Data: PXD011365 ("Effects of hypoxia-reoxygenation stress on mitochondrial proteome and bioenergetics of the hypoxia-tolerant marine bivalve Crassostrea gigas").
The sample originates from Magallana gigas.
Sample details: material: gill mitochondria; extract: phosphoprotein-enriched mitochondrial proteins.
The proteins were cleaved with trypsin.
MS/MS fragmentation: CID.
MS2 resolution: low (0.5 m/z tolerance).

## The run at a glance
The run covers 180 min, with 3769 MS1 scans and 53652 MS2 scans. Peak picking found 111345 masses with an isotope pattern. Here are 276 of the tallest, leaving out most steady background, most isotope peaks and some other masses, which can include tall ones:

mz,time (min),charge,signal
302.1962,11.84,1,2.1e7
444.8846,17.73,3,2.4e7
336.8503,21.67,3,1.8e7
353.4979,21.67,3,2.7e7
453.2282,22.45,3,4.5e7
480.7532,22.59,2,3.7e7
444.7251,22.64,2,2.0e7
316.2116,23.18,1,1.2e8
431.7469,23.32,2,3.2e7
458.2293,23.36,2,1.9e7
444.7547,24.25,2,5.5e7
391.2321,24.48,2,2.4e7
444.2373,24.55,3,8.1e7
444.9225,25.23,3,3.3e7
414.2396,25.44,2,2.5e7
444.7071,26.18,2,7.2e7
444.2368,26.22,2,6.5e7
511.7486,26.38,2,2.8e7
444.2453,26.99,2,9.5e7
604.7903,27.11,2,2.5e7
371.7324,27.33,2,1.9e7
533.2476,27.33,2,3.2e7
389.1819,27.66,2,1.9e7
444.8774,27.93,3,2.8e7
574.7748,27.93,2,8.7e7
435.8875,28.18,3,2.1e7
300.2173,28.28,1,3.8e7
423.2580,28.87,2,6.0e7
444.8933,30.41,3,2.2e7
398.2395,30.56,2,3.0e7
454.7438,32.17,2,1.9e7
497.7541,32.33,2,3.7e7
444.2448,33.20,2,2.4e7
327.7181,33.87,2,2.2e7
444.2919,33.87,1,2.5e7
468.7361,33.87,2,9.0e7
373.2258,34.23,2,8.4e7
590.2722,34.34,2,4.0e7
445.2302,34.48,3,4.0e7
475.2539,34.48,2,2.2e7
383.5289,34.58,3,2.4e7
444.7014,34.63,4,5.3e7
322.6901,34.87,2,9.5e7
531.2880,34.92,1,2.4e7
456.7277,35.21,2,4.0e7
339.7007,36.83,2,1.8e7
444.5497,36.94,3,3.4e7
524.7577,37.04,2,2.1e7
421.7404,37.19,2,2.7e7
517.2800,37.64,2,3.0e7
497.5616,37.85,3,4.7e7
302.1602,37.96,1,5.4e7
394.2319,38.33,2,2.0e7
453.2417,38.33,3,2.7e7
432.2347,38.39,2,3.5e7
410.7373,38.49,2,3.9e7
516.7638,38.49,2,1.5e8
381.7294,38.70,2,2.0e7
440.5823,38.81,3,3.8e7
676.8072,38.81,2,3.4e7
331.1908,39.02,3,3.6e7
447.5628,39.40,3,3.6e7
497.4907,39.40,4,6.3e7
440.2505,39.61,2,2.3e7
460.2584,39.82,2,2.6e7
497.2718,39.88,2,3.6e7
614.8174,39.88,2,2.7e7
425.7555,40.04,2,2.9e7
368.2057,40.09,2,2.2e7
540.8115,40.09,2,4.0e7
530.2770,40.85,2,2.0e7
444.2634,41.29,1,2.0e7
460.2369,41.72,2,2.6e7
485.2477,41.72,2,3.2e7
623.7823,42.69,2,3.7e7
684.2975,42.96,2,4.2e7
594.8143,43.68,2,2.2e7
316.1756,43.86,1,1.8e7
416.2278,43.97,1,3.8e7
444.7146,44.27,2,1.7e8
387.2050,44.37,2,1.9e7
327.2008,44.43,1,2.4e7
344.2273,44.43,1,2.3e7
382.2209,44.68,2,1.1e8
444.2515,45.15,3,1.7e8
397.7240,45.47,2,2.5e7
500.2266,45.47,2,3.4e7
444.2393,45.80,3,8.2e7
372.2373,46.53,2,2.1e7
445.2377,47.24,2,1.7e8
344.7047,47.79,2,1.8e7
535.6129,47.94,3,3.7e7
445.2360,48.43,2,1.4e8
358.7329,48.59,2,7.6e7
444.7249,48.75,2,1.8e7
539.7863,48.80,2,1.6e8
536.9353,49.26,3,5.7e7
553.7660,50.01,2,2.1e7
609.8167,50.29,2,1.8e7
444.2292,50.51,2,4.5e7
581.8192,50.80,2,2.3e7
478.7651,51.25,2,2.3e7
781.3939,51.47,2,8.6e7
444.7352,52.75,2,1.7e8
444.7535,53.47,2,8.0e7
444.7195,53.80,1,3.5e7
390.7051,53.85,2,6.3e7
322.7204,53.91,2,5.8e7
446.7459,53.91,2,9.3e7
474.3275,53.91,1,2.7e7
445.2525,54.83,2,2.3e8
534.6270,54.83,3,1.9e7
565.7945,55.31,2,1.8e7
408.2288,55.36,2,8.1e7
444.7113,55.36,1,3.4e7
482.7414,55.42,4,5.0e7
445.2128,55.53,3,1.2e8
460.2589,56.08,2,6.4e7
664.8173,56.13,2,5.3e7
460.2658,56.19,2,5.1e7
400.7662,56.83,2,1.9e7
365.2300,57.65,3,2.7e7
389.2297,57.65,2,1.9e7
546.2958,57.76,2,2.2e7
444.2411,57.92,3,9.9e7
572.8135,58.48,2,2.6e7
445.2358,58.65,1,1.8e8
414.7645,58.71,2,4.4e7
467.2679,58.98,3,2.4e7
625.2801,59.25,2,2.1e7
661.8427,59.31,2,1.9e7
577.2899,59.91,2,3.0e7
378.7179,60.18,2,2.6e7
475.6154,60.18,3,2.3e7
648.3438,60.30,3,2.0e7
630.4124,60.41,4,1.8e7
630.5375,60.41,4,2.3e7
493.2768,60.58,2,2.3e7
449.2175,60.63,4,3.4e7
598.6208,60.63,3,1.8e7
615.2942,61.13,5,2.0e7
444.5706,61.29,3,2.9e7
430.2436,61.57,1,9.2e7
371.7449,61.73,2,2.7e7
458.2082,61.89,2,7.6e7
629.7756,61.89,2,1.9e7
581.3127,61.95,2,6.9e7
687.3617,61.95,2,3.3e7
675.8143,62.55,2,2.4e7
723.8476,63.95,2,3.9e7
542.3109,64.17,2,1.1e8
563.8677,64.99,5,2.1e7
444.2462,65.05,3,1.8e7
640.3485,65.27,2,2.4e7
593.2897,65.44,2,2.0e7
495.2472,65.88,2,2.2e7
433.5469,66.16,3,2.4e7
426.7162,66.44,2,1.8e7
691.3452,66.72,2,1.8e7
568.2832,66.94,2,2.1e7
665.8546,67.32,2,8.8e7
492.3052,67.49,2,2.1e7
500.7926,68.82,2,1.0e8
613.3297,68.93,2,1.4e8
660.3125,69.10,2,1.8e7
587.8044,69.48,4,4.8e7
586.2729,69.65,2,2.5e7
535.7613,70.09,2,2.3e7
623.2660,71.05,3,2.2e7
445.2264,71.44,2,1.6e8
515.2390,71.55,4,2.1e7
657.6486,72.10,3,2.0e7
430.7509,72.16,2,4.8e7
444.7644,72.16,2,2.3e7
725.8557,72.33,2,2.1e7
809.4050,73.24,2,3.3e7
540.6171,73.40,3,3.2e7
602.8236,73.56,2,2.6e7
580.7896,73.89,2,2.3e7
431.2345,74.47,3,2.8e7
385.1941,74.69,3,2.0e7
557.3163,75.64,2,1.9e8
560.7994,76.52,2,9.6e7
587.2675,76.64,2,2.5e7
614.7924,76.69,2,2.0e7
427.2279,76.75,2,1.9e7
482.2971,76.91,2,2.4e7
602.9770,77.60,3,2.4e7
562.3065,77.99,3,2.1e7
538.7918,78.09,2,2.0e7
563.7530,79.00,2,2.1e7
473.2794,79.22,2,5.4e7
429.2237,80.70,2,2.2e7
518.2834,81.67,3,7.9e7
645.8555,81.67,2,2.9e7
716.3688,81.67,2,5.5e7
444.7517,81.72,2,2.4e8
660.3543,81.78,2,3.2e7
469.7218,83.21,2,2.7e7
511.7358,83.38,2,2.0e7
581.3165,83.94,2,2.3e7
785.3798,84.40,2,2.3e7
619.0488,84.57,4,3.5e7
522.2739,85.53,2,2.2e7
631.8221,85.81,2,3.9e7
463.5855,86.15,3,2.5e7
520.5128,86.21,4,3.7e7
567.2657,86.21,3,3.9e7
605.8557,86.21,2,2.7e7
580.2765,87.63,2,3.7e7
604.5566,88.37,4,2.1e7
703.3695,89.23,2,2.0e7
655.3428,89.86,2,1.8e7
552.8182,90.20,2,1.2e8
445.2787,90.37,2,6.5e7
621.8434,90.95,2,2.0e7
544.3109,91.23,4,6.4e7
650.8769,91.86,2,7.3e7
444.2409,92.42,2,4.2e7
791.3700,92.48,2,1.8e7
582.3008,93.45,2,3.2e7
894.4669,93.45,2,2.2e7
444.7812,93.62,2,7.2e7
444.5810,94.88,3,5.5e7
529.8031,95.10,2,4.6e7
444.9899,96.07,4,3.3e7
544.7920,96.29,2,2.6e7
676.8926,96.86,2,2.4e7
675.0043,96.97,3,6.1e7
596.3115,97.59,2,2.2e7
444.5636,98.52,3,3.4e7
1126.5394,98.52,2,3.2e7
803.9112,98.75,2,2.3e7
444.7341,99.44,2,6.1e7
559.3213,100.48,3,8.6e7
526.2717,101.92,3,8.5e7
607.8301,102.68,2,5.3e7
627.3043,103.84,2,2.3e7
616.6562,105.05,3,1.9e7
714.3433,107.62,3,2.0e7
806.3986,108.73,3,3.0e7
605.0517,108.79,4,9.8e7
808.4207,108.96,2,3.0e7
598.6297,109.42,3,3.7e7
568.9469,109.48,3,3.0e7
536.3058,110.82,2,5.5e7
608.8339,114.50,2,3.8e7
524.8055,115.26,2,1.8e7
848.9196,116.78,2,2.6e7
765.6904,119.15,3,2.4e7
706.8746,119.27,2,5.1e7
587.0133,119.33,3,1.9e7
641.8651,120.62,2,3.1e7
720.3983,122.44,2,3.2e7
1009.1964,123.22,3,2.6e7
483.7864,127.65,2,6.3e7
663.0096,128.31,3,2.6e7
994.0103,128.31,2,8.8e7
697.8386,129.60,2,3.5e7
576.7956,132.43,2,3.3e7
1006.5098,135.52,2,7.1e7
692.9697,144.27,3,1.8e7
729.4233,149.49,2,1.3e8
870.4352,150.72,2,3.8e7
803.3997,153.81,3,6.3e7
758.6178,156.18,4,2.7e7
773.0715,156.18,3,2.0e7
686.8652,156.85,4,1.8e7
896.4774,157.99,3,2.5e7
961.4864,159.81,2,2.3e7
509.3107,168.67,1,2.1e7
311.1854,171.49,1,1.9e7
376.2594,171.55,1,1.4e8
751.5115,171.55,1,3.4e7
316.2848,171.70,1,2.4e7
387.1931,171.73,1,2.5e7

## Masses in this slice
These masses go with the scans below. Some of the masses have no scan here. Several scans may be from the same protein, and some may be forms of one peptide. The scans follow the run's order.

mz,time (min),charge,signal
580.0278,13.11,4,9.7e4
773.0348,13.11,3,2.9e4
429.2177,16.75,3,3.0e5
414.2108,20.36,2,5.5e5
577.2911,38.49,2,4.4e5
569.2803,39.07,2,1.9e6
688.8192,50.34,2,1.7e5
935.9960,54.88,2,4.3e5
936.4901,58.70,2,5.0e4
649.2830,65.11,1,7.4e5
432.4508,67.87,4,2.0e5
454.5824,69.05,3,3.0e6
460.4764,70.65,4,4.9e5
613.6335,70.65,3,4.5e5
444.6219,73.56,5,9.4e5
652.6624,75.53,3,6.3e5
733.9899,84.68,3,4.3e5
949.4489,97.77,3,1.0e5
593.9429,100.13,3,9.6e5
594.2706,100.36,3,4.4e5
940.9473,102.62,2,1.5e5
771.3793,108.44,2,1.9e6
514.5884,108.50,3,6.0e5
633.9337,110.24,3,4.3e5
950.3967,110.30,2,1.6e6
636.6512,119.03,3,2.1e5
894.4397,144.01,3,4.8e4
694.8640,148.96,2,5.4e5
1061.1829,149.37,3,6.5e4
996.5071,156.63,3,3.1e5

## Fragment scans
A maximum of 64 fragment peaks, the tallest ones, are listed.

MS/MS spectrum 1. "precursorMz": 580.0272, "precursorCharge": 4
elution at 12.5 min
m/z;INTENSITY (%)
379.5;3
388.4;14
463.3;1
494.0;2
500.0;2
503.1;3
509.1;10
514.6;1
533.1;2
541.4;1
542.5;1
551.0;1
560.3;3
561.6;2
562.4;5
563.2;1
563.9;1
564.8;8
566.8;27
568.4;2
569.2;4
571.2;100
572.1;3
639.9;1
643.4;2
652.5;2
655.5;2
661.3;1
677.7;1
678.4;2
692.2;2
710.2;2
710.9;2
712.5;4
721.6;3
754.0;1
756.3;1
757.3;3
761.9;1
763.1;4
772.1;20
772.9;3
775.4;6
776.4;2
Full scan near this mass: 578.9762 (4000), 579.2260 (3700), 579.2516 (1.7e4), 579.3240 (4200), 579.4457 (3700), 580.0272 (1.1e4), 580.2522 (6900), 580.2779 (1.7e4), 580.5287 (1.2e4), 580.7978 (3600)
Candidate: ERPEPSSDQKEASTPSQTSQK (confidence 90%)
Ions assigned: 388.4 (y7++) | 757.3 (y7-H2O+) | 772.1 (b14++) | 775.4 (y7+) | 776.4 (y7+ isotope)

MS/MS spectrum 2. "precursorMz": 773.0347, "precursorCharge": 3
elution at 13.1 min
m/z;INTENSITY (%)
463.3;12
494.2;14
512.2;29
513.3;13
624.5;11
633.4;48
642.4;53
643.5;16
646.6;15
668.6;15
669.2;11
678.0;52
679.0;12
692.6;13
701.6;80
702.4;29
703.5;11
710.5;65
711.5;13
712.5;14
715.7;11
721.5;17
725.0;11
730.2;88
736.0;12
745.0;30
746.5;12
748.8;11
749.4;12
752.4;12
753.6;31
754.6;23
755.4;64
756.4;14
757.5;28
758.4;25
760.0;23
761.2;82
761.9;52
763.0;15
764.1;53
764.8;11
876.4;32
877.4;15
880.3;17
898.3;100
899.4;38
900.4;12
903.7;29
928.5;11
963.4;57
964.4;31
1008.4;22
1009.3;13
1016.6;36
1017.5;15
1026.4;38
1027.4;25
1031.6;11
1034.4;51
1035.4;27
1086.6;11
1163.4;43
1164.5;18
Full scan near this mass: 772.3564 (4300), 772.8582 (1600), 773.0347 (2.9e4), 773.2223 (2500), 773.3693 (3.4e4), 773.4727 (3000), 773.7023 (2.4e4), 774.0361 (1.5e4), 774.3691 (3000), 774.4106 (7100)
Candidate: ERPEPSSDQKEASTPSQTSQK (confidence 99%)
Ions assigned: 463.3 (y4+) | 512.2 (b4+) | 513.3 (b4+ isotope) | 642.4 (b11++) | 678.0 (b12++ or y19+++) | 710.5 (y13++) | 721.5 (b13++) | 730.2 (y20+++) | 876.4 (y8+) | 877.4 (y8+ isotope) | 880.3 (b8-H2O+) | 898.3 (b8+) | 899.4 (b8+ isotope) | 903.7 (y17++) | 963.4 (y9+) | 964.4 (y9+ isotope) | 1008.4 (b9-H2O+) | 1009.3 (b9-H2O+ isotope) | 1016.6 (y19++) | 1026.4 (b9+) | 1027.4 (b9+ isotope) | 1034.4 (y10+) | 1035.4 (y10+ isotope) | 1163.4 (y11+) | 1164.5 (y11+ isotope)

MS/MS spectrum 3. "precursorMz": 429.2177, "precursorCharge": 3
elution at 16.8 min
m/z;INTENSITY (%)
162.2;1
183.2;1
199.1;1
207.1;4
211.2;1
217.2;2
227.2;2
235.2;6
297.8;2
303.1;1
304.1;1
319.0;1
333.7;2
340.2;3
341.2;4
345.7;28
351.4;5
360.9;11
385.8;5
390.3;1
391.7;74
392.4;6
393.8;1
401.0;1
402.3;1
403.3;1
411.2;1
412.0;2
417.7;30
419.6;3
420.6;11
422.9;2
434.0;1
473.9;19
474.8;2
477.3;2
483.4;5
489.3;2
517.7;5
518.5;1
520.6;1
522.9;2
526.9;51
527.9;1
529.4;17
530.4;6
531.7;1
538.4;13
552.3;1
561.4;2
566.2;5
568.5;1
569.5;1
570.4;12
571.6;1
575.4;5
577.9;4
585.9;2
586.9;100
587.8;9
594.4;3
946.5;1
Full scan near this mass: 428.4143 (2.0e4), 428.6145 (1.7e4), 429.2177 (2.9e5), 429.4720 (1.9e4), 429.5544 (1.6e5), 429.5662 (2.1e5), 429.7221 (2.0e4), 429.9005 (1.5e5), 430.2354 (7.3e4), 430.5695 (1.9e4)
Candidate: IPEPEDKTNSR (confidence 99%)
Ions assigned: 340.2 (b3+) | 341.2 (b6++) | 360.9 (y6++) | 391.7 (y10+++) | 473.9 (y8++) | 529.4 (y9-H2O++) | 538.4 (y9++) | 566.2 (b5+) | 577.9 (y10-H2O++) | 586.9 (y10++)

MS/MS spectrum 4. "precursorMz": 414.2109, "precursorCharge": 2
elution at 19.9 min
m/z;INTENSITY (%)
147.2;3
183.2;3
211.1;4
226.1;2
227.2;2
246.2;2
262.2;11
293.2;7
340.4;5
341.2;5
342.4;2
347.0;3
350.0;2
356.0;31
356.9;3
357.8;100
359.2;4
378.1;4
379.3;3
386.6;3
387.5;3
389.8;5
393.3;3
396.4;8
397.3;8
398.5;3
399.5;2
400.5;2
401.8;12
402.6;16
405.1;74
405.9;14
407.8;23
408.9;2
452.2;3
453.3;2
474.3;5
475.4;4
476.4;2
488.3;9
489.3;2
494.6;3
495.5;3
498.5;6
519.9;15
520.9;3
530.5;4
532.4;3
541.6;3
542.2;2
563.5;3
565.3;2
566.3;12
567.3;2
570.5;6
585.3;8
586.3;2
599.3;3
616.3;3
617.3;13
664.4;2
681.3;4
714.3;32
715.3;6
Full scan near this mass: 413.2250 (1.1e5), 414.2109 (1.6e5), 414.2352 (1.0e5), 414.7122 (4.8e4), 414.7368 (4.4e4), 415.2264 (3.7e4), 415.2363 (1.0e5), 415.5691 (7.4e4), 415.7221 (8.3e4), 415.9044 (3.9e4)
Candidate: IPEPEDK (confidence 90%)
Ions assigned: 147.2 (y1+) | 183.2 (a2+) | 211.1 (b2+) | 262.2 (y2+) | 357.8 (y6++) | 405.1 (prec-H2O++) | 488.3 (y4+) | 489.3 (y4+ isotope) | 566.3 (b5+) | 567.3 (b5+ isotope) | 599.3 (y5-H2O+) | 617.3 (y5+) | 681.3 (b6+) | 714.3 (y6+) | 715.3 (y6+ isotope)

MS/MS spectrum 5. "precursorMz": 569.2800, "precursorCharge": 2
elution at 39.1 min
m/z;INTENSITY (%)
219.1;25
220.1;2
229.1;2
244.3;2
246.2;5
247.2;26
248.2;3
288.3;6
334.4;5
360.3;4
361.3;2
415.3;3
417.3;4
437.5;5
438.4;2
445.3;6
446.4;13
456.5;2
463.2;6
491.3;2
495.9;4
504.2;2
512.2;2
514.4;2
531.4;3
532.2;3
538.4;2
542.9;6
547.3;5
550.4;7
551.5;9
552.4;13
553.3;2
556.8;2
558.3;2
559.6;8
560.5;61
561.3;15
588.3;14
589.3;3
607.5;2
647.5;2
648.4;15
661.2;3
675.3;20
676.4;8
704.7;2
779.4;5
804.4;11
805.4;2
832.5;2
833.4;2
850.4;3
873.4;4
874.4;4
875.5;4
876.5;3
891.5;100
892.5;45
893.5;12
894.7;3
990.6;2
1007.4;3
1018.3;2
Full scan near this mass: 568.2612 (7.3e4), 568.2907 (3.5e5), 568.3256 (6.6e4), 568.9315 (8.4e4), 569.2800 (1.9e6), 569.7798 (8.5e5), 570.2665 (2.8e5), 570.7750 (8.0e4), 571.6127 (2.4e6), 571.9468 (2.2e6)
Candidate: FVSESGNELR (confidence 99%)
Ions assigned: 219.1 (a2+) | 229.1 (b2-H2O+) | 247.2 (b2+) | 288.3 (y2+) | 417.3 (y3+) | 445.3 (b4-H2O+) | 446.4 (y8++) | 463.2 (b4+) | 495.9 (y9++) | 531.4 (y4+) | 532.2 (b5-H2O+) | 560.5 (prec-H2O++) | 588.3 (y5+) | 607.5 (b6+) | 675.3 (y6+) | 676.4 (y6+ isotope) | 804.4 (y7+) | 805.4 (y7+ isotope) | 833.4 (b8-NH3+) | 850.4 (b8+) | 873.4 (y8-H2O+) | 874.4 (y8-NH3+) | 891.5 (y8+) | 892.5 (y8+ isotope)

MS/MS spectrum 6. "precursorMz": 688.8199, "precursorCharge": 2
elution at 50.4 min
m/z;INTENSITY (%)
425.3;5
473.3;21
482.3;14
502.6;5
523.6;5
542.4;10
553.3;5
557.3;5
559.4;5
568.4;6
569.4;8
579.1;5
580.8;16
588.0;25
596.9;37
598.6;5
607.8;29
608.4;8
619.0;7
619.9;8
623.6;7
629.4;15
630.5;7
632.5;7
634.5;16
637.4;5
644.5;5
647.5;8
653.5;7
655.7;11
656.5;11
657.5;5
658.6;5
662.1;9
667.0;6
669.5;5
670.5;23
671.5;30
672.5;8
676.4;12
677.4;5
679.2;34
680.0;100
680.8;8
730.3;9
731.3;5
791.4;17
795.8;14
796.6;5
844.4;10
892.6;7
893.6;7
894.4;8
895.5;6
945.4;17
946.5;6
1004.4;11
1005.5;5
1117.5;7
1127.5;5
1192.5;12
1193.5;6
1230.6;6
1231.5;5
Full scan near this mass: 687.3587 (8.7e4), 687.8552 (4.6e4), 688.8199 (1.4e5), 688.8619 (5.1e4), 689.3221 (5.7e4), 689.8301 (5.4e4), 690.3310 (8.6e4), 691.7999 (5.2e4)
Candidate: IASC[+57.0215]TNTFGSYR (confidence 99%)
Ions assigned: 425.3 (y3+) | 473.3 (y8++) | 482.3 (y4+) | 553.3 (y9++) | 588.0 (y10-H2O++) | 596.9 (y10++) | 629.4 (y5+) | 630.5 (y5+ isotope) | 680.0 (prec-H2O++) | 730.3 (y6+) | 844.4 (y7+) | 945.4 (y8+) | 946.5 (y8+ isotope) | 1192.5 (y10+) | 1193.5 (y10+ isotope)

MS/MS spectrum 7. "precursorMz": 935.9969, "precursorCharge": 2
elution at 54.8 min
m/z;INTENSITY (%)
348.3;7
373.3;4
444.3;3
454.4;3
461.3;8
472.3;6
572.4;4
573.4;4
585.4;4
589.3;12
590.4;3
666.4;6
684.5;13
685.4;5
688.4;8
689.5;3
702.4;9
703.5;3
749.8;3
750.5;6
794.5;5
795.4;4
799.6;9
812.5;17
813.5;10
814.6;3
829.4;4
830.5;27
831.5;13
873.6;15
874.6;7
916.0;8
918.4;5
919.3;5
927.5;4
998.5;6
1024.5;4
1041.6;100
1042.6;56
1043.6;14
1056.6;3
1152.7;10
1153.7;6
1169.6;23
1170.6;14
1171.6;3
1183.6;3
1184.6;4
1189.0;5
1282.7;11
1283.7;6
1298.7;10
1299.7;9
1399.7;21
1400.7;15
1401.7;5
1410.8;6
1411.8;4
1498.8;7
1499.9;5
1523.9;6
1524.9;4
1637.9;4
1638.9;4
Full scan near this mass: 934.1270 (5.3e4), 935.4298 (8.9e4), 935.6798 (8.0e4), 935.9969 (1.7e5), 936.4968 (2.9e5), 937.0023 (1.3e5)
Candidate: TTAVVTEQPAGQVQLNSK (confidence 99%)
Ions assigned: 348.3 (y3+) | 373.3 (b4+) | 454.4 (b5-H2O+) | 461.3 (y4+) | 472.3 (b5+) | 572.4 (y5-NH3+) | 573.4 (b6+) | 585.4 (y11++) | 589.3 (y5+) | 590.4 (y5+ isotope) | 684.5 (b7-H2O+) | 688.4 (y6+) | 689.5 (y6+ isotope) | 702.4 (b7+) | 703.5 (b7+ isotope) | 799.6 (y15++) | 812.5 (b8-H2O+) | 830.5 (b8+) | 831.5 (b8+ isotope) | 873.6 (y8+) | 874.6 (y8+ isotope) | 998.5 (b10+) | 1024.5 (y10-NH3+) | 1041.6 (y10+) | 1042.6 (y10+ isotope) | 1152.7 (y11-NH3+) | 1153.7 (y11-NH3+ isotope) | 1169.6 (y11+) | 1170.6 (y11+ isotope) | 1183.6 (b12+) | 1282.7 (b13+) | 1283.7 (b13+ isotope) | 1298.7 (y12+) | 1299.7 (y12+ isotope) | 1399.7 (y13+) | 1400.7 (y13+ isotope) | 1410.8 (b14+) | 1411.8 (b14+ isotope) | 1498.8 (y14+) | 1499.9 (y14+ isotope) | 1523.9 (b15+) | 1524.9 (b15+ isotope) | 1637.9 (b16+) | 1638.9 (b16+ isotope)

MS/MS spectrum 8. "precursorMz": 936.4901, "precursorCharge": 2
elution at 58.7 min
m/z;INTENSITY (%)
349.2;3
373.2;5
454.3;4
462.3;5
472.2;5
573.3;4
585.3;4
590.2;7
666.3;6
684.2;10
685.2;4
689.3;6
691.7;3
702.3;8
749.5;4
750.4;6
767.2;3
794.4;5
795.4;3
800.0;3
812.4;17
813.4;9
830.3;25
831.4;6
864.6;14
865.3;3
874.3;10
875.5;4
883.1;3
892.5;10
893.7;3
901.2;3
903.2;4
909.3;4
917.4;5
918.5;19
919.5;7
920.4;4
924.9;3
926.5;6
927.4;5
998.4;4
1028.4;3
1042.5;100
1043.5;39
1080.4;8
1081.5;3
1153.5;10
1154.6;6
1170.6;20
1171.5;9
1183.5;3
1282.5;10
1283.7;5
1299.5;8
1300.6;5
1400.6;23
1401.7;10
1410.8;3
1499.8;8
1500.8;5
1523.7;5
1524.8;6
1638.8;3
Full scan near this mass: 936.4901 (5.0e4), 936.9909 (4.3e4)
Relative to scan 7, the neutral mass is about 0.99 Da heavier. Shared peaks include scan 7's b5+, b7+, b8+, b10+, b12+, b14+, b15+ and y15++.
Candidate: TTAVVTEQPAGQVQLN[+0.9840]SK (confidence 98%)
Ions assigned: 349.2 (y3+) | 373.2 (b4+) | 454.3 (b5-H2O+) | 462.3 (y4+) | 472.2 (b5+) | 590.2 (y5+) | 684.2 (b7-H2O+) | 689.3 (y6+) | 702.3 (b7+) | 750.4 (y14++) | 800.0 (y15++) | 812.4 (b8-H2O+) | 813.4 (b8-H2O+ isotope) | 830.3 (b8+) | 831.4 (b8+ isotope) | 874.3 (y8+) | 875.5 (y8+ isotope) | 998.4 (b10+) | 1042.5 (y10+) | 1043.5 (y10+ isotope) | 1153.5 (y11-NH3+) | 1154.6 (y11-NH3+ isotope) | 1170.6 (y11+) | 1171.5 (y11+ isotope) | 1183.5 (b12+) | 1282.5 (b13+ or y12-NH3+) | 1299.5 (y12+) | 1300.6 (y12+ isotope) | 1400.6 (y13+) | 1401.7 (y13+ isotope) | 1410.8 (b14+) | 1499.8 (y14+) | 1500.8 (y14+ isotope) | 1523.7 (b15+) | 1524.8 (b15+ isotope) | 1638.8 (b16+)

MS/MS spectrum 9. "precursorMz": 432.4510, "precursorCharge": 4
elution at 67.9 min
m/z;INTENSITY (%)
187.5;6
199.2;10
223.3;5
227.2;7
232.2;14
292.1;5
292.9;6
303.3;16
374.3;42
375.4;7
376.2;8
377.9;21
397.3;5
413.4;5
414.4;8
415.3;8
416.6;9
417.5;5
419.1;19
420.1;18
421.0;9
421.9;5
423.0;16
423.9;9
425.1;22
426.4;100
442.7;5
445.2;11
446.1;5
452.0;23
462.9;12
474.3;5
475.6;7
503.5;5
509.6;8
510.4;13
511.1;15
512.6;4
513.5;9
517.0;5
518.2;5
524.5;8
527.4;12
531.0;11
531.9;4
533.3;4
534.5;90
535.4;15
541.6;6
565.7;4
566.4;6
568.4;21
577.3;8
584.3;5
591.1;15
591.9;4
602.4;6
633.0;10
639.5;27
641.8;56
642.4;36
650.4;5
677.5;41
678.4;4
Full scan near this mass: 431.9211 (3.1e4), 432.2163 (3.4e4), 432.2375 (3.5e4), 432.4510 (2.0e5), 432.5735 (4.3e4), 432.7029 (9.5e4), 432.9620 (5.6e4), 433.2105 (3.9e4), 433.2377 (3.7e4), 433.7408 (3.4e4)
Candidate: DYHADFKEEFAAQR (confidence 99%)
Ions assigned: 303.3 (y2+) | 374.3 (y3+) | 445.2 (y4+) | 568.4 (b9++) | 584.3 (b5-H2O+) | 602.4 (b5+) | 633.0 (b10-H2O++) | 641.8 (b10++) | 677.5 (b11++)

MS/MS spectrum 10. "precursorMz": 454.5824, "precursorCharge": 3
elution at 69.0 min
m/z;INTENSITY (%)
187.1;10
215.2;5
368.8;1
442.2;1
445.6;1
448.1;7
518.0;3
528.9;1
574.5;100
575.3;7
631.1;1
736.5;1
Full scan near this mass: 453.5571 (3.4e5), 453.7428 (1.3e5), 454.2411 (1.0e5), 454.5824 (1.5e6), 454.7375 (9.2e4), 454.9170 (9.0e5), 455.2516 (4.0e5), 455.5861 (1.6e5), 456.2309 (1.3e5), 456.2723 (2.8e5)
Candidate: TILDKC[+57.0215]EEIIK (confidence 90%)
Ions assigned: 187.1 (a2+ or y3++) | 215.2 (b2+) | 518.0 (y8++) | 574.5 (y9++)

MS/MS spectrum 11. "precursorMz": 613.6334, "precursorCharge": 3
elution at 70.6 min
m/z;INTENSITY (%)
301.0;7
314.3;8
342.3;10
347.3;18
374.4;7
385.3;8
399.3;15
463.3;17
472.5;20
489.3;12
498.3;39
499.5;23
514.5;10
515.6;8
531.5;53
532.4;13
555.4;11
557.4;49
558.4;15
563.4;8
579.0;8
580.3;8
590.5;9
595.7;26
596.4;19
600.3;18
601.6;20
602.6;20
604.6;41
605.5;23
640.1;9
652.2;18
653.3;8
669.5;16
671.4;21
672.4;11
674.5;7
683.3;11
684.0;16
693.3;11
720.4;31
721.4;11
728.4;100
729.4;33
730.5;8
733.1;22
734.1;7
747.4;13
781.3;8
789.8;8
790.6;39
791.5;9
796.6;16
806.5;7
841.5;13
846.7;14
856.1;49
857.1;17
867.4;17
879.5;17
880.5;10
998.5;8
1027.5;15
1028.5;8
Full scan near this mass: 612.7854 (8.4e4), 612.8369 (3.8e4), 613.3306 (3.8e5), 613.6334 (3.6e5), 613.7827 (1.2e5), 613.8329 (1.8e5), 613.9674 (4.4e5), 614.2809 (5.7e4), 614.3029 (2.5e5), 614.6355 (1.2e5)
Candidate: KMDVSFTSPVFHSSNR (confidence 99%)
Ions assigned: 374.4 (y6++) | 463.3 (y4+) | 472.5 (y8++) | 600.3 (y5+) | 640.1 (y11++) | 674.5 (y12-H2O++) | 683.3 (y12++) | 733.1 (y13++) | 747.4 (y6+) | 790.6 (y14++) | 856.1 (y15++)

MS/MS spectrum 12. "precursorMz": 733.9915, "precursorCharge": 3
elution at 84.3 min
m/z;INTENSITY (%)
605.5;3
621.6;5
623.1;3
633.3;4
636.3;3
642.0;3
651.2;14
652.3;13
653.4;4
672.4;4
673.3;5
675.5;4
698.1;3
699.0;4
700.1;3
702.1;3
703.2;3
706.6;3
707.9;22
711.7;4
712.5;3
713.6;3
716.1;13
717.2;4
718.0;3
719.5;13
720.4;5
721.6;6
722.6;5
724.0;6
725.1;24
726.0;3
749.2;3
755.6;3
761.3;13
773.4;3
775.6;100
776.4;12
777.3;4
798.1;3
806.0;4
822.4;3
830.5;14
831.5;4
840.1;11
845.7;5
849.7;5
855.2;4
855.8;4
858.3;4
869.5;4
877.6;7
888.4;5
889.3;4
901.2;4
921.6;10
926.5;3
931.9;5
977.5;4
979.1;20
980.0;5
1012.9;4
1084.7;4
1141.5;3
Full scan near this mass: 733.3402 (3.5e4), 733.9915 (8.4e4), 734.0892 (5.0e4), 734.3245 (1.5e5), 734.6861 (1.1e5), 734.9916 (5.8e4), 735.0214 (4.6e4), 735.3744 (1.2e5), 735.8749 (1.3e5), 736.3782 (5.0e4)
Candidate: no confident match

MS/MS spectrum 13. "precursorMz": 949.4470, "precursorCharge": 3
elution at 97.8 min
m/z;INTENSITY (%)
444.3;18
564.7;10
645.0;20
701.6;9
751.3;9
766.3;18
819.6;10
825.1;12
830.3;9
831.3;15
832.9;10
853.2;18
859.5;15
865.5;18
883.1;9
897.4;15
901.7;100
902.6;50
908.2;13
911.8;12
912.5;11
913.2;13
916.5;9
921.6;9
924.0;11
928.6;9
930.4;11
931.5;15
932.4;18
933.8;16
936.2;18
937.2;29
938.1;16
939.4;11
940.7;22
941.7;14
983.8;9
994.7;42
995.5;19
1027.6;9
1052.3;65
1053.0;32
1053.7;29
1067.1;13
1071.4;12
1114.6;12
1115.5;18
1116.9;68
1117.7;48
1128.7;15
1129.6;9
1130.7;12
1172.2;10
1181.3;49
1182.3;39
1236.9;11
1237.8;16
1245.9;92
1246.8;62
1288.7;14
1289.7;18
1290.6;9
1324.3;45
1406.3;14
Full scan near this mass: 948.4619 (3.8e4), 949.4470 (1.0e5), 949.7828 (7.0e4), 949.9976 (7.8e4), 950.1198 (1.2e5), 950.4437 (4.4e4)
Candidate: VTGVEEEDVSPGFVLC[+57.0215]PSNSLC[+71.0371]HTAK (confidence 35%)
Ions assigned: 645.0 (y11++) | 751.3 (y13++) | 830.3 (y7+) | 853.2 (y15++) | 859.5 (b8+) | 883.1 (y24+++) | 901.7 (y16++) | 994.7 (y18++) | 1052.3 (y19++) | 1116.9 (y20++) | 1128.7 (y10+) | 1129.6 (y10+ isotope) | 1181.3 (y21++) | 1245.9 (y22++) | 1288.7 (y11+)

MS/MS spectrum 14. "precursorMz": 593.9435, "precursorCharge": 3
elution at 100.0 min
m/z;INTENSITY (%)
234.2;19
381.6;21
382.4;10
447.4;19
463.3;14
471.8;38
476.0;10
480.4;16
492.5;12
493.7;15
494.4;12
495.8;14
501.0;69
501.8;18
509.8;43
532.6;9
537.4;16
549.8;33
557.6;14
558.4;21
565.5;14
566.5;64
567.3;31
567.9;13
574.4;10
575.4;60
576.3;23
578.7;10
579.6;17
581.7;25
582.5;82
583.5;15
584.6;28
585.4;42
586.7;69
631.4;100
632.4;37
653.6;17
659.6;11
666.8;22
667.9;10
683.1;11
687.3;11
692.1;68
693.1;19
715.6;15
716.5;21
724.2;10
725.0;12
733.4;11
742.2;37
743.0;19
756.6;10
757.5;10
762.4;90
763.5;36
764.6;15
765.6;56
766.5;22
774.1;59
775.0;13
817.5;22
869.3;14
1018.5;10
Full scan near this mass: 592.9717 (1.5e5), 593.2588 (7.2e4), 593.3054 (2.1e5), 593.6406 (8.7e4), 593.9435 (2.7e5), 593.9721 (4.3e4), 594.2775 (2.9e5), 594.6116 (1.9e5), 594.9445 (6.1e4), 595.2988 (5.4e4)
Candidate: DDKGNWNGMMGQLVSK (confidence 99%)
Ions assigned: 234.2 (y2+) | 447.4 (y8++) | 476.0 (y9++) | 501.0 (b9-H2O++) | 509.8 (b9++) | 574.4 (y5+) | 575.4 (b10++) | 631.4 (y6+) | 632.4 (y6+ isotope) | 683.1 (y12++) | 762.4 (y7+) | 763.5 (y7+ isotope) | 774.1 (b14++) | 817.5 (b15++) | 1018.5 (b9+)

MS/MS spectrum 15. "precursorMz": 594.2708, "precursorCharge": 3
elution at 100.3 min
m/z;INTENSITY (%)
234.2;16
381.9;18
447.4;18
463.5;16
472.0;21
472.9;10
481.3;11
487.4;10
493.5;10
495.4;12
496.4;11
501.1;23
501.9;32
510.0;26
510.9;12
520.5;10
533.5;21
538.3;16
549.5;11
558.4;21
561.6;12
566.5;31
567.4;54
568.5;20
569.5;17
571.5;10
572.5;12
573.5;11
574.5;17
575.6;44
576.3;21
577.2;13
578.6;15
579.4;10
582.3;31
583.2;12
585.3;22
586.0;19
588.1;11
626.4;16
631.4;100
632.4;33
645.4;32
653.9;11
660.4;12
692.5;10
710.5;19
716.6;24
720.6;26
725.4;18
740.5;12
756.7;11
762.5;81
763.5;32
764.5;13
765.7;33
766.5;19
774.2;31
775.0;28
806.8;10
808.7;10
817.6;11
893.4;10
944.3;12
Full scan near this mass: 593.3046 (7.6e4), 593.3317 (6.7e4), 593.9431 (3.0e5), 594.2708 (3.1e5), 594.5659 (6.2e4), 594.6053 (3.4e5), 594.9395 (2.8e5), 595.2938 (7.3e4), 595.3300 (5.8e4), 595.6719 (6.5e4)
Relative to scan 14, the neutral mass is about 0.98 Da heavier. Recurring here: scan 14's b10++, b14++, y2+, y5+, y6+, y7+ and y8++.
Candidate: DDKGNWN[+0.9840]GMMGQLVSK (confidence 90%)
Ions assigned: 234.2 (y2+) | 381.9 (y7++) | 447.4 (y8++) | 533.5 (y10++) | 574.5 (y5+) | 575.6 (b10++) | 626.4 (y11++) | 631.4 (y6+) | 632.4 (y6+ isotope) | 762.5 (y7+) | 763.5 (y7+ isotope) | 765.7 (b14-H2O++) | 774.2 (b14++) | 893.4 (y8+)

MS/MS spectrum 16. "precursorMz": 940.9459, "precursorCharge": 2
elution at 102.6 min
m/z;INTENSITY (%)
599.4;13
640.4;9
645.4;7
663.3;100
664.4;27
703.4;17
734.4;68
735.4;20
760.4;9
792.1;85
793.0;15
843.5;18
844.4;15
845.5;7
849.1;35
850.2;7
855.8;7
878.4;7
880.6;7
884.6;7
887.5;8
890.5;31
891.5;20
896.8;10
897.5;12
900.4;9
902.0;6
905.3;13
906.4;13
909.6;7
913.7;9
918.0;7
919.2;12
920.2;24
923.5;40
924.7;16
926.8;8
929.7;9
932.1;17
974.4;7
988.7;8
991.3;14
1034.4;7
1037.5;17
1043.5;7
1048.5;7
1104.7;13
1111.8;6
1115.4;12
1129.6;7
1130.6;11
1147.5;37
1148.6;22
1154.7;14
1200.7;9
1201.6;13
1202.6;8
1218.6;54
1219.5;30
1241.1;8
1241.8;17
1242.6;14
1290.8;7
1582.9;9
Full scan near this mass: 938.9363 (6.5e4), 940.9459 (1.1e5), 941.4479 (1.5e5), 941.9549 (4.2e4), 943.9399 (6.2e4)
Candidate: no peptide assigned

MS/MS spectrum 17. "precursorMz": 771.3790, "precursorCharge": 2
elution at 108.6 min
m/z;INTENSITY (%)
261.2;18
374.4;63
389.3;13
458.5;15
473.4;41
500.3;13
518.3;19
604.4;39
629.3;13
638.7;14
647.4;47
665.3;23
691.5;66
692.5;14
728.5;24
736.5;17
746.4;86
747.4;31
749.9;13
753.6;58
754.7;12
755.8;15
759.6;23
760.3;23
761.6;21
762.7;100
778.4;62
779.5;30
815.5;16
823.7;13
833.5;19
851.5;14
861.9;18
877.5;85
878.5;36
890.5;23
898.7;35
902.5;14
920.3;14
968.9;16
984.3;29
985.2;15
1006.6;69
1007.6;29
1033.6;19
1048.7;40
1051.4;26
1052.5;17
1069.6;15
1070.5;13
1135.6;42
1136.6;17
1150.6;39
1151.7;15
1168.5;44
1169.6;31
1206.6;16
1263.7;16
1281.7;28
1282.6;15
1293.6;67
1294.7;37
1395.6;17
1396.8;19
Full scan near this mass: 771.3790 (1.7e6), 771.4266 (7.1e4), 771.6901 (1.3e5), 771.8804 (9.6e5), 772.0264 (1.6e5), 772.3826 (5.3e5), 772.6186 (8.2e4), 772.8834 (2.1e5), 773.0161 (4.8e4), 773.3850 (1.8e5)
Candidate: TFSAEEVSSMVLNK (confidence 99%)
Ions assigned: 261.2 (y2+) | 374.4 (y3+) | 389.3 (b4-H2O+) | 473.4 (y4+) | 518.3 (b5-H2O+) | 604.4 (y5+) | 647.4 (y12++ or b6-H2O+) | 665.3 (b6+) | 691.5 (y6+) | 692.5 (y6+ isotope) | 762.7 (prec-H2O++) | 778.4 (y7+) | 779.5 (y7+ isotope) | 833.5 (b8-H2O+) | 851.5 (b8+) | 877.5 (y8+) | 878.5 (y8+ isotope) | 920.3 (b9-H2O+) | 1006.6 (y9+) | 1007.6 (y9+ isotope) | 1069.6 (b10+) | 1070.5 (b10+ isotope) | 1135.6 (y10+) | 1136.6 (y10+ isotope) | 1150.6 (b11-H2O+) | 1151.7 (b11-H2O+ isotope) | 1168.5 (b11+) | 1169.6 (b11+ isotope) | 1206.6 (y11+) | 1263.7 (b12-H2O+) | 1281.7 (b12+) | 1282.6 (b12+ isotope) | 1293.6 (y12+) | 1294.7 (y12+ isotope) | 1395.6 (b13+) | 1396.8 (b13+ isotope)

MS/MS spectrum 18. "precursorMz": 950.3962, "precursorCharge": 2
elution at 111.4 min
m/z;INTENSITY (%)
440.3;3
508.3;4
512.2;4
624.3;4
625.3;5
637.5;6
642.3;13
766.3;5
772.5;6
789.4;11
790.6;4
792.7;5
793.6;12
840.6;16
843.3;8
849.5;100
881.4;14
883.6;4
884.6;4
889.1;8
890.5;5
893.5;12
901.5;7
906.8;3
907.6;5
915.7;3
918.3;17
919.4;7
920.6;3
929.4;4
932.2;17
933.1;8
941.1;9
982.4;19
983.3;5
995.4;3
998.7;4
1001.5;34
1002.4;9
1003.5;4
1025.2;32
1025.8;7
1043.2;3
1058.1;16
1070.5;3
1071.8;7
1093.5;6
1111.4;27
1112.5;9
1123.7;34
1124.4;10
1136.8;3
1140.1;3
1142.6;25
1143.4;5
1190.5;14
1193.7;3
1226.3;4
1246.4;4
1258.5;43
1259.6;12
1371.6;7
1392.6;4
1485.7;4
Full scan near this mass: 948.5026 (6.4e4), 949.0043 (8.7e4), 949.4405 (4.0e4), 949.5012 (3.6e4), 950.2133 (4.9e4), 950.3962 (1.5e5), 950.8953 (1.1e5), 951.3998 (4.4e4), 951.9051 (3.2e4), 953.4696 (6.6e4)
Candidate: SDPDNLFETDEEGFER (confidence 99%)
Ions assigned: 508.3 (y4+) | 512.2 (b5-NH3+) | 624.3 (b6-H2O+) | 625.3 (b6-NH3+) | 642.3 (b6+) | 766.3 (y6+) | 772.5 (b7-NH3+) | 789.4 (b7+) | 790.6 (b7+ isotope) | 849.5 (y14++) | 881.4 (y7+) | 890.5 (a8+) | 901.5 (b8-NH3+) | 918.3 (b8+) | 919.4 (b8+ isotope) | 982.4 (y8+) | 983.3 (y8+ isotope) | 1001.5 (b9-H2O+) | 1002.4 (b9-H2O+ isotope) | 1093.5 (y9-H2O+) | 1111.4 (y9+) | 1112.5 (y9+ isotope) | 1246.4 (b11-NH3+) | 1258.5 (y10+) | 1259.6 (y10+ isotope) | 1371.6 (y11+) | 1392.6 (b12+) | 1485.7 (y12+)

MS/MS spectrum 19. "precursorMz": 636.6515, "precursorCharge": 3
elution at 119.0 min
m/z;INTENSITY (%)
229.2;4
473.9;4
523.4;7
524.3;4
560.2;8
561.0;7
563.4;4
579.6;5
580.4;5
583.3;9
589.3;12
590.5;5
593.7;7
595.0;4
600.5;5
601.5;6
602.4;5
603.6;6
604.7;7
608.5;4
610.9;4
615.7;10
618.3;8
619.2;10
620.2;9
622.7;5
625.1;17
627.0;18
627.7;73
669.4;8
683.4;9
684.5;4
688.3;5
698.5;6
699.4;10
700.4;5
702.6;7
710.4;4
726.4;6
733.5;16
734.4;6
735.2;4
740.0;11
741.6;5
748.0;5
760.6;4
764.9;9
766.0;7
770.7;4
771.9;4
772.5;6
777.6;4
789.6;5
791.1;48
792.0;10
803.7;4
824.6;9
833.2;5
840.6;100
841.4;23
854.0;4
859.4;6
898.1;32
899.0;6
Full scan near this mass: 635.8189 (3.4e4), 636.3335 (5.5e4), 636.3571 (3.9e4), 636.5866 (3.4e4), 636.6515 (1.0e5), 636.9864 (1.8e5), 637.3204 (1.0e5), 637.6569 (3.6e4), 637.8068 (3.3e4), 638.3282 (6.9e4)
Candidate: LDVDQELALEMFKDNK (confidence 90%)
Ions assigned: 229.2 (b2+) | 669.4 (y11++) | 683.4 (b6-NH3+) | 684.5 (b6-NH3+ isotope) | 733.5 (y12++) | 791.1 (y13++) | 824.6 (b14++) | 840.6 (y14++) | 898.1 (y15++)

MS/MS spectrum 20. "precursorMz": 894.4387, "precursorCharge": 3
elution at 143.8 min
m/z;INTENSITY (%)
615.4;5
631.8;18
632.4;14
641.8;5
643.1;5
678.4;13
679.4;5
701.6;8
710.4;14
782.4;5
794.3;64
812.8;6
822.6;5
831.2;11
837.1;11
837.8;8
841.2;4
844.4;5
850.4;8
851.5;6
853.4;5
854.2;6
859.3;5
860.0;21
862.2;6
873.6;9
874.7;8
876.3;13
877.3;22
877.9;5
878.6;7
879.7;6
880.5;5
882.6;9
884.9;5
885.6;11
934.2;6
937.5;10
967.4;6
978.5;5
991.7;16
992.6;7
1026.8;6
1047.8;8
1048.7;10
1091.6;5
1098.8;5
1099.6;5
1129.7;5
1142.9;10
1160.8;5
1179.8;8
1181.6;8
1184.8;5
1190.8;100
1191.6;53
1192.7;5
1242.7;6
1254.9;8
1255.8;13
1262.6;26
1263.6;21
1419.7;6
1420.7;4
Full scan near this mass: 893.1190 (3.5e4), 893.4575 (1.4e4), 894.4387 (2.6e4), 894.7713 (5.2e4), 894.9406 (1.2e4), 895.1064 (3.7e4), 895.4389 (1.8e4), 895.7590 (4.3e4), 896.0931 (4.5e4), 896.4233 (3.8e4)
Candidate: unassigned

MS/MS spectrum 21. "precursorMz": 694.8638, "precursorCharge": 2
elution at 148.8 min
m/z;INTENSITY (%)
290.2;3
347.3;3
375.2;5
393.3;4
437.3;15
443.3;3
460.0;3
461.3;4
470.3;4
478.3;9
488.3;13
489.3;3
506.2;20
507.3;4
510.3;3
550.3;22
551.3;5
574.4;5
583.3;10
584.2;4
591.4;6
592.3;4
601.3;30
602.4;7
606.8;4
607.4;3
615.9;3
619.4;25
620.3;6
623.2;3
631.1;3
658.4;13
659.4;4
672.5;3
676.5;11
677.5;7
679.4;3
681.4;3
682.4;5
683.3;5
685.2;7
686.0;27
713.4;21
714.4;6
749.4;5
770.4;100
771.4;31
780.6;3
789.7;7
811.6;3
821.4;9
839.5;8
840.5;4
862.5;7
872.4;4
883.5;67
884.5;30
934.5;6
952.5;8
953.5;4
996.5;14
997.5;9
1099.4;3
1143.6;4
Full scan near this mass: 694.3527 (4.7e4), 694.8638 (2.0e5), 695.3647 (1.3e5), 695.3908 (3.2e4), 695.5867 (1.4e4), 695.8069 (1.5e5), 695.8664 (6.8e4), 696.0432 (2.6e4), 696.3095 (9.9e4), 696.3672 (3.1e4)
Candidate: TGSFILGYIFDR (confidence 99%)
Ions assigned: 290.2 (y2+) | 375.2 (b4-H2O+) | 393.3 (b4+) | 437.3 (y3+) | 478.3 (a5+) | 488.3 (b5-H2O+) | 489.3 (b5-H2O+ isotope) | 506.2 (b5+) | 507.3 (b5+ isotope) | 550.3 (y4+) | 551.3 (y4+ isotope) | 591.4 (a6+) | 601.3 (b6-H2O+) | 602.4 (b6-H2O+ isotope) | 615.9 (y10++) | 619.4 (b6+) | 620.3 (b6+ isotope) | 658.4 (b7-H2O+) | 659.4 (b7-H2O+ isotope) | 676.5 (b7+) | 686.0 (prec-H2O++) | 713.4 (y5+) | 714.4 (y5+ isotope) | 770.4 (y6+) | 771.4 (y6+ isotope) | 821.4 (b8-H2O+) | 839.5 (b8+) | 840.5 (b8+ isotope) | 883.5 (y7+) | 884.5 (y7+ isotope) | 934.5 (b9-H2O+) | 952.5 (b9+) | 953.5 (b9+ isotope) | 996.5 (y8+) | 997.5 (y8+ isotope) | 1143.6 (y9+)

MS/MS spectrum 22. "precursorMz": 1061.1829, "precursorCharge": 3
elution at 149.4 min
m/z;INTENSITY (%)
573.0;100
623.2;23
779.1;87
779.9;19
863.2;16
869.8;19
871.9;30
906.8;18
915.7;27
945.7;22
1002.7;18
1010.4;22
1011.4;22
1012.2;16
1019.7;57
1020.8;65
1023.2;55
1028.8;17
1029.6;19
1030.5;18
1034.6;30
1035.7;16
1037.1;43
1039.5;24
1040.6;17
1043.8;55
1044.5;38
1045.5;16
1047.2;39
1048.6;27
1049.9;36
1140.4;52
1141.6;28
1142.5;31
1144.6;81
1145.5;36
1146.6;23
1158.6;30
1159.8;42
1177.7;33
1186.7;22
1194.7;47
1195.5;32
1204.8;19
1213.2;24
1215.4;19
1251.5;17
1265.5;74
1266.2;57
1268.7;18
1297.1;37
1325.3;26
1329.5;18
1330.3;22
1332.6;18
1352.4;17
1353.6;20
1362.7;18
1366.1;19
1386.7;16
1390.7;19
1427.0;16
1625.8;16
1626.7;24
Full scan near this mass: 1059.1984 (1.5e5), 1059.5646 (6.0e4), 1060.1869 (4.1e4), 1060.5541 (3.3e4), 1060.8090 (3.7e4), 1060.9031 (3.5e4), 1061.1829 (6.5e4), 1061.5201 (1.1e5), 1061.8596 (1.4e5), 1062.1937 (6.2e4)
Candidate: GTGNGFLFSFNPISGEPVDTPPTGQVLNYR (confidence 90%)
Ions assigned: 573.0 (y10++) | 779.1 (y14++) | 871.9 (y16++) | 915.7 (y17++) | 1010.4 (b10-H2O+ or b20-H2O++) | 1019.7 (b20++) | 1020.8 (y19++) | 1142.5 (b11+) | 1144.6 (y10+) | 1145.5 (y10+ isotope) | 1194.7 (y22++) | 1366.1 (b27++) | 1427.0 (y26++) | 1625.8 (b16+)

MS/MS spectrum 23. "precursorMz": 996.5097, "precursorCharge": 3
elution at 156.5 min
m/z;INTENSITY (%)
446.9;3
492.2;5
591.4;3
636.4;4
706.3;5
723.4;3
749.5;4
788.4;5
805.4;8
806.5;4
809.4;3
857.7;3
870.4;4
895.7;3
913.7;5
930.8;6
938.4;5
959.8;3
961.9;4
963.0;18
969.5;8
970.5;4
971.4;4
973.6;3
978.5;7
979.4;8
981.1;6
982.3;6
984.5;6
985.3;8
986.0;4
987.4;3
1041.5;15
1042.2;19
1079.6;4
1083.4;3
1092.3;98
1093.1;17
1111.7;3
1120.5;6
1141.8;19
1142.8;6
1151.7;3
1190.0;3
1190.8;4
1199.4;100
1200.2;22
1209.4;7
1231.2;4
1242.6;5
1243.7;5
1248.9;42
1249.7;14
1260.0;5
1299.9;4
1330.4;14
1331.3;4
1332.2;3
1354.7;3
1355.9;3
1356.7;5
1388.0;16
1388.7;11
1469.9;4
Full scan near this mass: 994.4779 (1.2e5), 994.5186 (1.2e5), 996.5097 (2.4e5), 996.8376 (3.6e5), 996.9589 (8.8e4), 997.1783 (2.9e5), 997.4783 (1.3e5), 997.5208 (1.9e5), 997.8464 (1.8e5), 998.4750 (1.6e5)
Candidate: VNDYVDVTTGPLLESTYHLFQFTVTK (confidence 90%)
Ions assigned: 492.2 (b4+) | 591.4 (b5+) | 706.3 (b6+) | 723.4 (y6+) | 788.4 (b7-NH3+) | 805.4 (b7+) | 806.5 (b7+ isotope) | 857.7 (y14++) | 870.4 (y7+) | 1041.5 (y18++) | 1092.3 (y19++) | 1141.8 (y20++) | 1199.4 (y21++) | 1248.9 (y22++) | 1330.4 (y23++) | 1388.0 (y24++ or b13+)

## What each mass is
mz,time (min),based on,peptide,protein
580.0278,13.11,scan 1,ERPEPSSDQKEASTPSQTSQK,Signal peptidase complex subunit 1 (A0A8W8K4P9)
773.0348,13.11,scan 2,ERPEPSSDQKEASTPSQTSQK,Signal peptidase complex subunit 1 (A0A8W8K4P9)
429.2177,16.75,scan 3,IPEPEDKTNSR,Glutamate receptor U1 (K1RDQ6)
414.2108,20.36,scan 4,IPEPEDK,Glutamate receptor U1 (K1RDQ6)
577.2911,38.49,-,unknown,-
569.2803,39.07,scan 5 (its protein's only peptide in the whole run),FVSESGNELR,Uncharacterized protein (A0A8W8M9S3) (rests on one peptide)
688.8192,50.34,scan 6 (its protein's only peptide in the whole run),IASC[+57.0215]TNTFGSYR,Fibrillin-3 (K1P8T7) (rests on one peptide)
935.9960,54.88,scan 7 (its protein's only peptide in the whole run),TTAVVTEQPAGQVQLNSK,Caspase-2 (K1Q2N6) (rests on one peptide)
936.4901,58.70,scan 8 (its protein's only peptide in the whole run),TTAVVTEQPAGQVQLN[+0.9840]SK,Caspase-2 (K1Q2N6) (rests on one peptide)
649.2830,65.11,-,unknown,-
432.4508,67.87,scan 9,DYHADFKEEFAAQR,Small ribosomal subunit protein mS33 (A0A8W8M982)
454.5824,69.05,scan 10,TILDKC[+57.0215]EEIIK,hsp70
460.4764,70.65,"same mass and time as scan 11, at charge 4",KMDVSFTSPVFHSSNR,Glutamate receptor U1 (K1RDQ6)
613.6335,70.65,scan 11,KMDVSFTSPVFHSSNR,Glutamate receptor U1 (K1RDQ6)
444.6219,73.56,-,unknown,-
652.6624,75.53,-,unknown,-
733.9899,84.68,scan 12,unknown,-
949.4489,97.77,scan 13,VTGVEEEDVSPGFVLC[+57.0215]PSNSLC[+71.0371]HTAK (only a guess),"Eukaryotic peptide chain release factor GTP-binding subunit ERF3B (K1RCY7), if the peptide is right"
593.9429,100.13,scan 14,DDKGNWNGMMGQLVSK,Glutamate receptor U1 (K1RDQ6)
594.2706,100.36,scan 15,DDKGNWN[+0.9840]GMMGQLVSK,Glutamate receptor U1 (K1RDQ6)
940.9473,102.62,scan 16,unknown,-
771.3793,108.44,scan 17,TFSAEEVSSMVLNK,hsp70
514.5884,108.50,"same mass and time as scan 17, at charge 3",TFSAEEVSSMVLNK,hsp70
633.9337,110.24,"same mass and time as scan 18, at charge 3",SDPDNLFETDEEGFER,Glutamate receptor U1 (K1RDQ6)
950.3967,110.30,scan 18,SDPDNLFETDEEGFER,Glutamate receptor U1 (K1RDQ6)
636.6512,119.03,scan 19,LDVDQELALEMFKDNK,TGS domain-containing protein (A0A8W8KTS4)
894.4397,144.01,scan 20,unknown,-
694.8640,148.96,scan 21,TGSFILGYIFDR,TGS domain-containing protein (A0A8W8KTS4)
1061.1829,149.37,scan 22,GTGNGFLFSFNPISGEPVDTPPTGQVLNYR,ER membrane protein complex subunit 1 (K1RUM2)
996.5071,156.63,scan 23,VNDYVDVTTGPLLESTYHLFQFTVTK,TGS domain-containing protein (A0A8W8KTS4)

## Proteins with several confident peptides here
- Scans 3, 4, 11, 14, 15 and 18: 5 peptides of Glutamate receptor U1 (CGI_10003728, K1RDQ6, Magallana gigas). These scans cover residues 100-115, 165-180, 234-244 and 352-367 of its 529 residues.
- Scans 10 and 17: 2 peptides of 71kDa heat shock connate protein (hsp70, Q9XZJ2, Magallana gigas). These scans cover residues 115-128 and 575-585 of its 659 residues.
- Scans 19, 21 and 23: 3 peptides of TGS domain-containing protein (A0A8W8KTS4, Magallana gigas). These scans cover residues 152-163, 226-241 and 265-290 of its 345 residues.